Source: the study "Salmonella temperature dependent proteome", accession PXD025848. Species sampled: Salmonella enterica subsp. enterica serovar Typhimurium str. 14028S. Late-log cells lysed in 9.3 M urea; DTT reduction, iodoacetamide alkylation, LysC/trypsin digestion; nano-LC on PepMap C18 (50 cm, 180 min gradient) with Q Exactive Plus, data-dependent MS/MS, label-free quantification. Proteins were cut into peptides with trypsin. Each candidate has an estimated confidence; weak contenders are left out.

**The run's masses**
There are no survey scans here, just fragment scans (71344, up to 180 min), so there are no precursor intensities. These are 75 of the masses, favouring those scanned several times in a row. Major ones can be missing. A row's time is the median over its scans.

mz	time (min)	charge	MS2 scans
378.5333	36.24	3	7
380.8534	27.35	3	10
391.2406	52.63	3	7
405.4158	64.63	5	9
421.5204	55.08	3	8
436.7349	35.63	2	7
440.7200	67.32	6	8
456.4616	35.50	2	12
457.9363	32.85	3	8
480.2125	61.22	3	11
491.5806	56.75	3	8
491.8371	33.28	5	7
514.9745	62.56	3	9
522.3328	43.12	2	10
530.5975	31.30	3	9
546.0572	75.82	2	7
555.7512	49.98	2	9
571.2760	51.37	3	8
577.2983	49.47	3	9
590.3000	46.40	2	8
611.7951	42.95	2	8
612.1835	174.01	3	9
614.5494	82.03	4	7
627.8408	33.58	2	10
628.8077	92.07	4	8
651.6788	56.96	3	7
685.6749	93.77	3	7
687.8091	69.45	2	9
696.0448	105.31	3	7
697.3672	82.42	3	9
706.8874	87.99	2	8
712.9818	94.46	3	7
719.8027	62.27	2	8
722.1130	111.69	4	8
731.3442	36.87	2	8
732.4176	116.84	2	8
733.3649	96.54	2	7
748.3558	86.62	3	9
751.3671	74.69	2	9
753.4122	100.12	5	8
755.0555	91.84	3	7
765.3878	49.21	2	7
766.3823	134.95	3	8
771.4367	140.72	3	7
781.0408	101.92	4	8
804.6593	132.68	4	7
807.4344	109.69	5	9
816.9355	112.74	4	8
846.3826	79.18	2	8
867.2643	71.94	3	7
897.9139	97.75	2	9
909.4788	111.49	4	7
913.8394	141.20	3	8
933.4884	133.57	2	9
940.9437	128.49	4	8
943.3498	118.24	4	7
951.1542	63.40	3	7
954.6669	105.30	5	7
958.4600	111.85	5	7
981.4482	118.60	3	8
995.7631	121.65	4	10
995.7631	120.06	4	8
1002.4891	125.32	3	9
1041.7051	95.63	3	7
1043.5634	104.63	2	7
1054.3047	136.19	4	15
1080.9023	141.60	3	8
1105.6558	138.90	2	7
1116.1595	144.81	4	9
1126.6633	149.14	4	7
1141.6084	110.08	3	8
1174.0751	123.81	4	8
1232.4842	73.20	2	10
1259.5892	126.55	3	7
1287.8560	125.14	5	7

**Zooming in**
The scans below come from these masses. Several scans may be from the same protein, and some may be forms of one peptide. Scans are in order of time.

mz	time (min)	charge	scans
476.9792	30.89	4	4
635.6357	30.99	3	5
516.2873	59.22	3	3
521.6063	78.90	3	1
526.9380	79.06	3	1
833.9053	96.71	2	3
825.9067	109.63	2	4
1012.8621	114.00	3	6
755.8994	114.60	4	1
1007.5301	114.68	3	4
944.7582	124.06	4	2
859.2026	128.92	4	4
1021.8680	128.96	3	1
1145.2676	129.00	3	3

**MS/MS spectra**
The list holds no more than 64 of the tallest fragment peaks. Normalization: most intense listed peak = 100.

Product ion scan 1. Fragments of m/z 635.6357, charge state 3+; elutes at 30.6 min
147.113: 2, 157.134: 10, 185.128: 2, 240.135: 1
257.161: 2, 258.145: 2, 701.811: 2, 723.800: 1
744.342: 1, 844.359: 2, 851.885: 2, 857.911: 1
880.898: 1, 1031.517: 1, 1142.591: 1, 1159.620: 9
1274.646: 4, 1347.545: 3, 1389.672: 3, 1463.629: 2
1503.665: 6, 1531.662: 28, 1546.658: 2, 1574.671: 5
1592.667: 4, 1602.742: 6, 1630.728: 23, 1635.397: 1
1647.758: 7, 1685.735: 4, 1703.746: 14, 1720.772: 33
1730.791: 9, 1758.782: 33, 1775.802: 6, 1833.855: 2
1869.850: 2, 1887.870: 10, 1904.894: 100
Shortlist:
* AISEDDDRRSQEEVQK (secure)
Assigned peaks: 147.113 y1 | 1159.620 y9 | 1274.646 y10 | 1389.672 y11 | 1720.772 y14 | 1833.855 y15 | 185.128 b2 | 701.811 b12 2+ | 1531.662 b13 | 1630.728 b14 | 1758.782 b15 | 257.161 y2-H2O | 258.145 y2-NH3 | 1142.591 y9-NH3 | 744.342 y12-NH3 2+ | 1703.746 y14-NH3 | 851.885 y14-H2O 2+ | 157.134 a2 | 1503.665 a13 | 1602.742 a14 | 1730.791 a15 | 1904.894 precursor

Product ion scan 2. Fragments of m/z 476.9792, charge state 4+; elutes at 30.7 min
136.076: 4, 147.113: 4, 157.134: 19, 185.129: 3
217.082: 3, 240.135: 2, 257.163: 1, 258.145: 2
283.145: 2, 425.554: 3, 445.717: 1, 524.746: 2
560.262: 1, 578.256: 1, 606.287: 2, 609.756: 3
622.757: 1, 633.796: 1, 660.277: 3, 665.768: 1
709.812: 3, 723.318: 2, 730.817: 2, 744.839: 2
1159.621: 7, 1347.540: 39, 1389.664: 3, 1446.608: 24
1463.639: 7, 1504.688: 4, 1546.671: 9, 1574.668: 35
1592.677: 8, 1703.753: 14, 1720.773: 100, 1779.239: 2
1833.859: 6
Same neutral mass as scan 1, in a different charge state and at about the same time. The peaks in common include that scan's b2, y1, y9, y11, y14 and y15.
Shortlist:
* AISEDDDRRSQEEVQK (probable)
Assigned peaks: 147.113 y1 | 1159.621 y9 | 425.554 y10 3+ | 1389.664 y11 | 1504.688 y12 | 1720.773 y14 | 1833.859 y15 | 185.129 b2 | 257.163 y2-H2O | 258.145 y2-NH3 | 1703.753 y14-NH3 | 157.134 a2 | 217.082 int(SE)

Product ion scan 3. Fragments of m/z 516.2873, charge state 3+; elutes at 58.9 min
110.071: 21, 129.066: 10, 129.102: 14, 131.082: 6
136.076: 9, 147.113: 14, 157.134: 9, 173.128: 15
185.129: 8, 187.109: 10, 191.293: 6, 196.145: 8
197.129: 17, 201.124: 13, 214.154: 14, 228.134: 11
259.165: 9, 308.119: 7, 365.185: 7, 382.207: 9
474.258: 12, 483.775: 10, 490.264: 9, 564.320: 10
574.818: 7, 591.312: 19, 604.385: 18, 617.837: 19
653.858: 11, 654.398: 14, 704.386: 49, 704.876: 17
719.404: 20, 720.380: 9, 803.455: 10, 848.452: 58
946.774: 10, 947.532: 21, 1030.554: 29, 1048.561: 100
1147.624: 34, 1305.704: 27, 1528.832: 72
Shortlist:
* QLASVTVEDSRTLK (secure)
Assigned peaks: 147.113 y1 | 604.385 y5 | 719.404 y6 | 848.452 y7 | 947.532 y8 | 474.258 y8 2+ | 1048.561 y9 | 1147.624 y10 | 617.837 y11 2+ | 1305.704 y12 | 129.102 y1-H2O | 1030.554 y9-H2O | 382.207 b4-H2O | 214.154 a2 | 157.134 int(LA-CO) | 173.128 int(VT-CO) | 185.129 int(LA) | 187.109 int(SV) | 201.124 int(VT)

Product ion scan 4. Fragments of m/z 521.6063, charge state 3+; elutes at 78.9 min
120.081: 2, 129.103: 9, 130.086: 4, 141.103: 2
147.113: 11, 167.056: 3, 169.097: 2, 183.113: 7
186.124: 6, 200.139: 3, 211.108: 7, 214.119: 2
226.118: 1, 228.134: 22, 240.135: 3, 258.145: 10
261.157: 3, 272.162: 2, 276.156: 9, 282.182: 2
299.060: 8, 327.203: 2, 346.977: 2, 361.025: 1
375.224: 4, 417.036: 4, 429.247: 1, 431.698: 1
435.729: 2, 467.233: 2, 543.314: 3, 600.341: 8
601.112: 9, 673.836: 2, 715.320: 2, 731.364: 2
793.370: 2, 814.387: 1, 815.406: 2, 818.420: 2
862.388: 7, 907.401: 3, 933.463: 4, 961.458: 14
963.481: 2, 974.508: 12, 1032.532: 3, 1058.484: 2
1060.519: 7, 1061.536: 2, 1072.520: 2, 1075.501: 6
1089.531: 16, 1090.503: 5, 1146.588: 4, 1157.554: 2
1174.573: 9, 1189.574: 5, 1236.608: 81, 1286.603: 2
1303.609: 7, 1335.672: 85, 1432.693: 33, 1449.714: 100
Shortlist:
* INVFDRSMGPAVEK (secure)
Assigned peaks: 147.113 y1 | 276.156 y2 | 375.224 y3 | 543.314 y5 | 272.162 y5 2+ | 600.341 y6 | 974.508 y9 | 1089.531 y10 | 1236.608 y11 | 1335.672 y12 | 1449.714 y13 | 228.134 b2 | 327.203 b3 | 963.481 b8 | 129.103 y1-H2O | 130.086 y1-NH3 | 258.145 y2-H2O | 1432.693 y13-NH3 | 211.108 b2-NH3 | 815.406 b7-NH3 | 200.139 a2 | 141.103 int(PA-CO) | 169.097 int(PA) | 186.124 int(NV-CO) | 214.119 int(NV) | 226.118 int(GPA) | 120.081 imm. F

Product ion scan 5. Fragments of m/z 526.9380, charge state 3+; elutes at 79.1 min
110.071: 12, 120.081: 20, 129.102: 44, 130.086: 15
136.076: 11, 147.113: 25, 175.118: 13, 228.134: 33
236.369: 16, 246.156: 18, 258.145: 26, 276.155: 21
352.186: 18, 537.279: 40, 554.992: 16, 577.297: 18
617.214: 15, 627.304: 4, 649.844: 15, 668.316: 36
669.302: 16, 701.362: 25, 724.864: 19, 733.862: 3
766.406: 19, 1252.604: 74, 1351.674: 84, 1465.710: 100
Compared with scan 4, the neutral mass is about 16.00 Da heavier. The peaks in common include that scan's b2, y1 and y2. Moved by the same mass: scan 4's y11 to 1252.604, y12 to 1351.674, y13 to 1465.710.
Shortlist:
* INVFDRSM[Oxidation]GPAVEK (probable)
Assigned peaks: 147.113 y1 | 276.155 y2 | 1252.604 y11 | 1351.674 y12 | 1465.710 y13 | 228.134 b2 | 129.102 y1-H2O | 130.086 y1-NH3 | 258.145 y2-H2O | 120.081 imm. F

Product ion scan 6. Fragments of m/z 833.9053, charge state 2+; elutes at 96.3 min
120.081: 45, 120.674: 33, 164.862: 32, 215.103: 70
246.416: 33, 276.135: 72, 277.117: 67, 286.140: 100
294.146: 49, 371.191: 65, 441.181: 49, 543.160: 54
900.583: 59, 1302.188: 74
Shortlist:
* VDAALADKEAELM[Oxidation]QF (probable)
Assigned peaks: 294.146 y2 | 441.181 y3 | 215.103 b2 | 286.140 b3 | 276.135 y2-H2O | 277.117 y2-NH3 | 371.191 int(DAAL) | 120.081 imm. F

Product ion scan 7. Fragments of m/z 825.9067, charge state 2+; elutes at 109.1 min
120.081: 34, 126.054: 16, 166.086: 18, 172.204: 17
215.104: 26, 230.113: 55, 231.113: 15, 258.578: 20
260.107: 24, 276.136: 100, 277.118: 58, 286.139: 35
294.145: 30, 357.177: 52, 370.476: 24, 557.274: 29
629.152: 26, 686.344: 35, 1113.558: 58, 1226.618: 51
Relative to scan 6, the neutral mass is about 16.00 Da lighter. Recurring here: scan 6's b2, b3 and y2.
Shortlist:
* VDAALADKEAELMQF (secure)
Assigned peaks: 166.086 y1 | 294.145 y2 | 215.104 b2 | 286.139 b3 | 357.177 b4 | 1113.558 b11 | 557.274 b11 2+ | 1226.618 b12 | 276.136 y2-H2O | 277.118 y2-NH3 | 260.107 int(MQ) | 120.081 imm. F

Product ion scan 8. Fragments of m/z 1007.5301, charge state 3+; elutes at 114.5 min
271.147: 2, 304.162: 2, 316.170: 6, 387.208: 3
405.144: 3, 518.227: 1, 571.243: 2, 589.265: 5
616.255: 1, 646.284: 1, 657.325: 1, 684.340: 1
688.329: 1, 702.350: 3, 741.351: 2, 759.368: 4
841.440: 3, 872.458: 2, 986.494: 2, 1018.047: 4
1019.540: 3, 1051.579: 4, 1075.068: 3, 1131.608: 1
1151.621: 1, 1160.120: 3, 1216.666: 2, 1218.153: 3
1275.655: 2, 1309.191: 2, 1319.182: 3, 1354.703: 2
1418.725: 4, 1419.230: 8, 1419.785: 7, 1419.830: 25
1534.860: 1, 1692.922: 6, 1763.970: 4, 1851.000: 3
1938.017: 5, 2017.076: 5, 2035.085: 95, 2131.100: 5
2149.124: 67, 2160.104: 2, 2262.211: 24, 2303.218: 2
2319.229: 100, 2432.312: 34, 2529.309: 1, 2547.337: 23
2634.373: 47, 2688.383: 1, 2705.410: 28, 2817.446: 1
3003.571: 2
Shortlist:
* AIMASDLGLNPSSAGTDIRVPLPPLTEER (secure)
Assigned peaks: 304.162 y2 | 841.440 y7 | 1051.579 y9 | 1419.830 y12 | 1534.860 y13 | 1692.922 y15 | 1763.970 y16 | 1851.000 y17 | 1938.017 y18 | 2035.085 y19 | 1018.047 y19 2+ | 2149.124 y20 | 1075.068 y20 2+ | 2262.211 y21 | 1131.608 y21 2+ | 2319.229 y22 | 1160.120 y22 2+ | 2432.312 y23 | 1216.666 y23 2+ | 2547.337 y24 | 2634.373 y25 | 2705.410 y26 | 1418.725 y27 2+ | 316.170 b3 | 387.208 b4 | 589.265 b6 | 702.350 b7 | 759.368 b8 | 872.458 b9 | 986.494 b10 | 2017.076 y19-H2O | 2131.100 y20-H2O | 2529.309 y24-H2O | 1309.191 y25-NH3 2+ | 2688.383 y26-NH3 | 684.340 b7-H2O | 405.144 int(MASD) | 1419.230 y27 2+ iso1

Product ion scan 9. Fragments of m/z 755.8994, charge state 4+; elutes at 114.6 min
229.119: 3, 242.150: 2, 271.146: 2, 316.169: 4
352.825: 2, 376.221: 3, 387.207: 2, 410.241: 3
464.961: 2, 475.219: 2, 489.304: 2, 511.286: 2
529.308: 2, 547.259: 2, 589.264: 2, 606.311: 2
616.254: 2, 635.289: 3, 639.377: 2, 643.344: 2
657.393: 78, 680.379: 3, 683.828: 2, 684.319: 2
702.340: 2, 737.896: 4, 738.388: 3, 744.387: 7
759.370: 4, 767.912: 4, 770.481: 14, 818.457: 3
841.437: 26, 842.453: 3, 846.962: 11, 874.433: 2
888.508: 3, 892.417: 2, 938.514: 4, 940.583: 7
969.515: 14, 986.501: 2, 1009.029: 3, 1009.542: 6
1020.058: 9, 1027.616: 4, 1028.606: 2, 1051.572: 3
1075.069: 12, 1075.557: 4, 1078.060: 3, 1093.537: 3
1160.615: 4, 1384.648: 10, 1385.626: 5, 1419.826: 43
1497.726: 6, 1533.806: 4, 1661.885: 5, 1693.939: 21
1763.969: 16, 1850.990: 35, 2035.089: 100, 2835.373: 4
Same neutral mass as scan 8, at another charge and at about the same time. Recurring here: that scan's b10, y7, y9, y12, y16, y17, y19 and y20 2+.
Shortlist:
* AIMASDLGLNPSSAGTDIRVPLPPLTEER (secure)
Assigned peaks: 744.387 y6 | 841.437 y7 | 1051.572 y9 | 1419.826 y12 | 818.457 y14 2+ | 846.962 y15 2+ | 1763.969 y16 | 1850.990 y17 | 969.515 y18 2+ | 2035.089 y19 | 1075.069 y20 2+ | 316.169 b3 | 387.207 b4 | 589.264 b6 | 702.340 b7 | 759.370 b8 | 986.501 b10 | 1009.029 y19-H2O 2+ | 1009.542 y19-NH3 2+
Likely co-fragmented peptide: LDYTLKPM[Oxidation]DFSGIIPALQTK, 3+, precursor 756.40. Ions: 229.119 b2 | 376.221 y3 | 489.304 y4 | 606.311 b5 | 657.393 y6 | 770.481 y7 | 940.583 y9 | 1027.616 y10 | 1384.648 b12 | 1497.726 b13 | 1661.885 y15

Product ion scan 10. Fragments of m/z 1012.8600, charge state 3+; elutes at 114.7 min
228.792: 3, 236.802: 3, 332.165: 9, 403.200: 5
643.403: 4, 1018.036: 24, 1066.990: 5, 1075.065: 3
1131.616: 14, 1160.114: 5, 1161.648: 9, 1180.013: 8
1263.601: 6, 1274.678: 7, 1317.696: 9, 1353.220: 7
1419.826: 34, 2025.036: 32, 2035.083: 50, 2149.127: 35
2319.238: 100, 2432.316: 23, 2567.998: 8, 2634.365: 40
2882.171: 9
Relative to scan 9, this peptide measures about 15.99 Da heavier. Recurring here: that scan's y12, y19 and y20 2+. Shifted by that mass: that scan's b3 to 332.165, b4 to 403.200.
Shortlist:
* AIM[Oxidation]ASDLGLNPSSAGTDIRVPLPPLTEER (probable)
Assigned peaks: 1419.826 y12 | 2035.083 y19 | 1018.036 y19 2+ | 2149.127 y20 | 1075.065 y20 2+ | 1131.616 y21 2+ | 2319.238 y22 | 1160.114 y22 2+ | 2432.316 y23 | 2634.365 y25 | 1317.696 y25 2+ | 1353.220 y26 2+ | 332.165 b3 | 403.200 b4

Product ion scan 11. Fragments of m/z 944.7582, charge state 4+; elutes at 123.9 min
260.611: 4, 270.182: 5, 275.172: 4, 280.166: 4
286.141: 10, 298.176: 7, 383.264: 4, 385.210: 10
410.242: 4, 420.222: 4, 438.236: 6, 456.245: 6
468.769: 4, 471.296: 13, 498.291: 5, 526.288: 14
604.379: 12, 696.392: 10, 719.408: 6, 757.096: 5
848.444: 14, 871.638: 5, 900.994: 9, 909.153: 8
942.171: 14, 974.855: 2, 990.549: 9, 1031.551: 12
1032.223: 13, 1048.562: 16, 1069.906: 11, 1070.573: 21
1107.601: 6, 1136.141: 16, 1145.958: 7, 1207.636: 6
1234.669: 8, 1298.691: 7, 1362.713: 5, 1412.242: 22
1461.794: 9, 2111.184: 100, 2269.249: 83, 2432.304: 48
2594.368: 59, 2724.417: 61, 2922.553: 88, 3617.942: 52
Relative to scan 3, the neutral mass is about 2229.16 Da heavier. Recurring here: that scan's y5, y6, y7 and y9.
Shortlist:
* ASPSLLDGIVVEYYGTPTPLRQLASVTVEDSRTLK (probable)
Assigned peaks: 604.379 y5 | 719.408 y6 | 848.444 y7 | 1048.562 y9 | 1234.669 y11 | 2111.184 y19 | 2269.249 y21 | 757.096 y21 3+ | 2432.304 y22 | 2724.417 y24 | 1362.713 y24 2+ | 1412.242 y25 2+ | 2922.553 y26 | 1461.794 y26 2+ | 974.855 y26 3+ | 1031.551 y28 3+ | 1069.906 y29 3+ | 1107.601 y30 3+ | 3617.942 y33 | 456.245 b5 | 1207.636 y22-H2O 2+ | 438.236 b5-H2O | 270.182 int(GIV) | 280.166 int(PSL-H2O) | 286.141 int(LDG) | 298.176 int(PSL) | 385.210 int(SPSL) | 526.288 int(PSLLD)

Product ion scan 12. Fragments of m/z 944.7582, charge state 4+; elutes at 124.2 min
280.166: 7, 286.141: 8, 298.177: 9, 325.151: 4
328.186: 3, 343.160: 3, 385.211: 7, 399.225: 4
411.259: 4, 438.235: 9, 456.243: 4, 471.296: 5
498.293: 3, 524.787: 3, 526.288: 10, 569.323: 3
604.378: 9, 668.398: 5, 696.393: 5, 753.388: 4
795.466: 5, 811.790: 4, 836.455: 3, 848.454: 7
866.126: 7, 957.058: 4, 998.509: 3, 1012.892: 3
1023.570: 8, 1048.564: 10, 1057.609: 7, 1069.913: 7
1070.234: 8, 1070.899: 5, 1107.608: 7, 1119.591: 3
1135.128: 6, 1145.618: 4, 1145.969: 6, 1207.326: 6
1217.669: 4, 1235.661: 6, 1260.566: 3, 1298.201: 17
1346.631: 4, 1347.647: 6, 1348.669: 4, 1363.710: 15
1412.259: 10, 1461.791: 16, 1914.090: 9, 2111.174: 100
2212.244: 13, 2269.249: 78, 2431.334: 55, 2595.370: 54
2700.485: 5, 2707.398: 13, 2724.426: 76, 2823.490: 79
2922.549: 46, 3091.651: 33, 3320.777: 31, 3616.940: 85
Same precursor as scan 11 and at about the same time. Recurring here: scan 11's y19, y21, y24, y25 2+, y26, y26 2+, y29 3+ and y30 3+.
Shortlist:
* ASPSLLDGIVVEYYGTPTPLRQLASVTVEDSRTLK (probable)
Assigned peaks: 604.378 y5 | 848.454 y7 | 1048.564 y9 | 524.787 y9 2+ | 957.058 y17 2+ | 2111.174 y19 | 2212.244 y20 | 2269.249 y21 | 1135.128 y21 2+ | 2595.370 y23 | 1298.201 y23 2+ | 2724.426 y24 | 2823.490 y25 | 1412.259 y25 2+ | 2922.549 y26 | 1461.791 y26 2+ | 1069.913 y29 3+ | 3320.777 y30 | 1107.608 y30 3+ | 1235.661 y34 3+ | 343.160 b4 | 456.243 b5 | 569.323 b6 | 2707.398 y24-NH3 | 325.151 b4-H2O | 438.235 b5-H2O | 836.455 b9-H2O | 280.166 int(PSL-H2O) | 286.141 int(LDG) | 298.177 int(PSL) | 328.186 int(VVE) | 385.211 int(SPSL) | 399.225 int(LLDG) | 411.259 int(PSLL) | 526.288 int(PSLLD)

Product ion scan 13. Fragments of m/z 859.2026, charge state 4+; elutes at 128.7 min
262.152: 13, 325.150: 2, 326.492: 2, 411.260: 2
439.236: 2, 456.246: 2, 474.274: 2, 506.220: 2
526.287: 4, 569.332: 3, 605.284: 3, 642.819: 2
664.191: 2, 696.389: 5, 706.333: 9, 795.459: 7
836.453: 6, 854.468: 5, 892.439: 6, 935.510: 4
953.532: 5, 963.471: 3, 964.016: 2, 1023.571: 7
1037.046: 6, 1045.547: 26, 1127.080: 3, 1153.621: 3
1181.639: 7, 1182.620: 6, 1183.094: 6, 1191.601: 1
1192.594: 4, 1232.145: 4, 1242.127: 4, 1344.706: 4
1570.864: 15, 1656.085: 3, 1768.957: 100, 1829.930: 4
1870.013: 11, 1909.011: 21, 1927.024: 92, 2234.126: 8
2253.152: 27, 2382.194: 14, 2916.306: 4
Against scan 11, this peptide measures about 342.22 Da lighter. The peaks in common include that scan's b5. Shifted by that mass: that scan's y5 to 262.152 (y2 here), y7 to 506.220 (y4 here), y9 to 706.333 (y6 here), y11 to 892.439 (y8 here), y19 to 1768.957 (y16 here).
Shortlist:
* ASPSLLDGIVVEYYGTPTPLRQLASVTVEDSR (secure)
Assigned peaks: 262.152 y2 | 506.220 y4 | 605.284 y5 | 706.333 y6 | 892.439 y8 | 963.471 y9 | 1570.864 y14 | 836.453 y15 2+ | 1768.957 y16 | 1870.013 y17 | 935.510 y17 2+ | 1927.024 y18 | 964.016 y18 2+ | 1045.547 y19 2+ | 2253.152 y20 | 1127.080 y20 2+ | 2382.194 y21 | 1191.601 y21 2+ | 456.246 b5 | 569.332 b6 | 854.468 b9 | 953.532 b10 | 1181.639 b12 | 1344.706 b13 | 1909.011 y18-H2O | 1037.046 y19-NH3 2+ | 1183.094 y21-NH3 2+ | 325.150 b4-H2O | 411.260 int(PSLL) | 526.287 int(PSLLD)

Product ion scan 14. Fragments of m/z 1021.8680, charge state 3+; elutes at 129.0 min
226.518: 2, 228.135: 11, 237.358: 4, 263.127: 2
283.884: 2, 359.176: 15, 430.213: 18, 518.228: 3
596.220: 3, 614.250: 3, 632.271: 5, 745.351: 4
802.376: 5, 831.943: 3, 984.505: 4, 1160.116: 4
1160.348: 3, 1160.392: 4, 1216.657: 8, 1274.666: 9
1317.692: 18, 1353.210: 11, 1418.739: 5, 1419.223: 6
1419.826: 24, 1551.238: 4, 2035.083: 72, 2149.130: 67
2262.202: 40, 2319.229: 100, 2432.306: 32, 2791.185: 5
Shortlist:
* [Carbamyl]-AIMASDLGLNPSSAGTDIRVPLPPLTEER (uncertain)
Assigned peaks: 1419.826 y12 | 2035.083 y19 | 2149.130 y20 | 2262.202 y21 | 2319.229 y22 | 1160.116 y22 2+ | 2432.306 y23 | 1216.657 y23 2+ | 1317.692 y25 2+ | 1353.210 y26 2+ | 1418.739 y27 2+ | 228.135 b2 | 359.176 b3 | 430.213 b4 | 632.271 b6 | 745.351 b7 | 802.376 b8

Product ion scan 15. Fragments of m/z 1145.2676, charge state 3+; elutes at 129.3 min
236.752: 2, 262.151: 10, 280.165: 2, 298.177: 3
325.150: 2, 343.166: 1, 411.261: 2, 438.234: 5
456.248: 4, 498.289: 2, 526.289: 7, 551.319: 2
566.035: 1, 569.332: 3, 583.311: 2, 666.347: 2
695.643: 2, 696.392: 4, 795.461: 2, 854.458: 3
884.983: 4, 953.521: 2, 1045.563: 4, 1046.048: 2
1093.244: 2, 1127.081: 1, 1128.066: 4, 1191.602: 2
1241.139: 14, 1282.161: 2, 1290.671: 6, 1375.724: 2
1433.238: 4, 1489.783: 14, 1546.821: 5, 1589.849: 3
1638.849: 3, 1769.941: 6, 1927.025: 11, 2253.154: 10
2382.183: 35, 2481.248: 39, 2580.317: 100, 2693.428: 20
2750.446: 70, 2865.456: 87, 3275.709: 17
The same neutral mass as scan 13, in a different charge state. Shared peaks include scan 13's b10, y2, y18, y19 2+, y20, y20 2+, y21 and y21 2+.
Shortlist:
* ASPSLLDGIVVEYYGTPTPLRQLASVTVEDSR (probable)
Assigned peaks: 262.151 y2 | 884.983 y16 2+ | 1927.025 y18 | 1045.563 y19 2+ | 2253.154 y20 | 1127.081 y20 2+ | 2382.183 y21 | 1191.602 y21 2+ | 2481.248 y22 | 1241.139 y22 2+ | 2580.317 y23 | 1290.671 y23 2+ | 2693.428 y24 | 2750.446 y25 | 1375.724 y25 2+ | 2865.456 y26 | 1433.238 y26 2+ | 1489.783 y27 2+ | 1589.849 y29 2+ | 3275.709 y30 | 343.166 b4 | 456.248 b5 | 569.332 b6 | 854.458 b9 | 953.521 b10 | 1282.161 y23-NH3 2+ | 325.150 b4-H2O | 438.234 b5-H2O | 551.319 b6-H2O | 666.347 b7-H2O | 280.165 int(PSL-H2O) | 298.177 int(PSL) | 411.261 int(PSLL) | 526.289 int(PSLLD) | 583.311 int(PSLLDG)

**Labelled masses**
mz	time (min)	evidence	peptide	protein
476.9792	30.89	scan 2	AISEDDDRRSQEEVQK	frr
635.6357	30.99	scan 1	AISEDDDRRSQEEVQK	frr
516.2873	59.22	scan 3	QLASVTVEDSRTLK	frr
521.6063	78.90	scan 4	INVFDRSMGPAVEK	frr
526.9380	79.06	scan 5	INVFDRSM[Oxidation]GPAVEK	frr
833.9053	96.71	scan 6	VDAALADKEAELM[Oxidation]QF	frr
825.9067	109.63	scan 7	VDAALADKEAELMQF	frr
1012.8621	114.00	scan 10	AIM[Oxidation]ASDLGLNPSSAGTDIRVPLPPLTEER	frr
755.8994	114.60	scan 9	AIMASDLGLNPSSAGTDIRVPLPPLTEER	frr
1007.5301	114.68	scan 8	AIMASDLGLNPSSAGTDIRVPLPPLTEER	frr
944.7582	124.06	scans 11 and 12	ASPSLLDGIVVEYYGTPTPLRQLASVTVEDSRTLK	frr
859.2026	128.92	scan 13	ASPSLLDGIVVEYYGTPTPLRQLASVTVEDSR	frr
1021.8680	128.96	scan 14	[Carbamyl]-AIMASDLGLNPSSAGTDIRVPLPPLTEER (only a guess)	frr, if the peptide is right
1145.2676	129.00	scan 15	ASPSLLDGIVVEYYGTPTPLRQLASVTVEDSR	frr

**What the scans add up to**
- Scans 1, 2, 3, 4, 5, 6, 7, 8, 9, 10, 11, 12, 13 and 15: 7 peptides of Ribosome-recycling factor (frr, P66738). These scans cover residues 32-109, 147-162 and 171-185 of its 185 residues. Scan 14 may belong here too.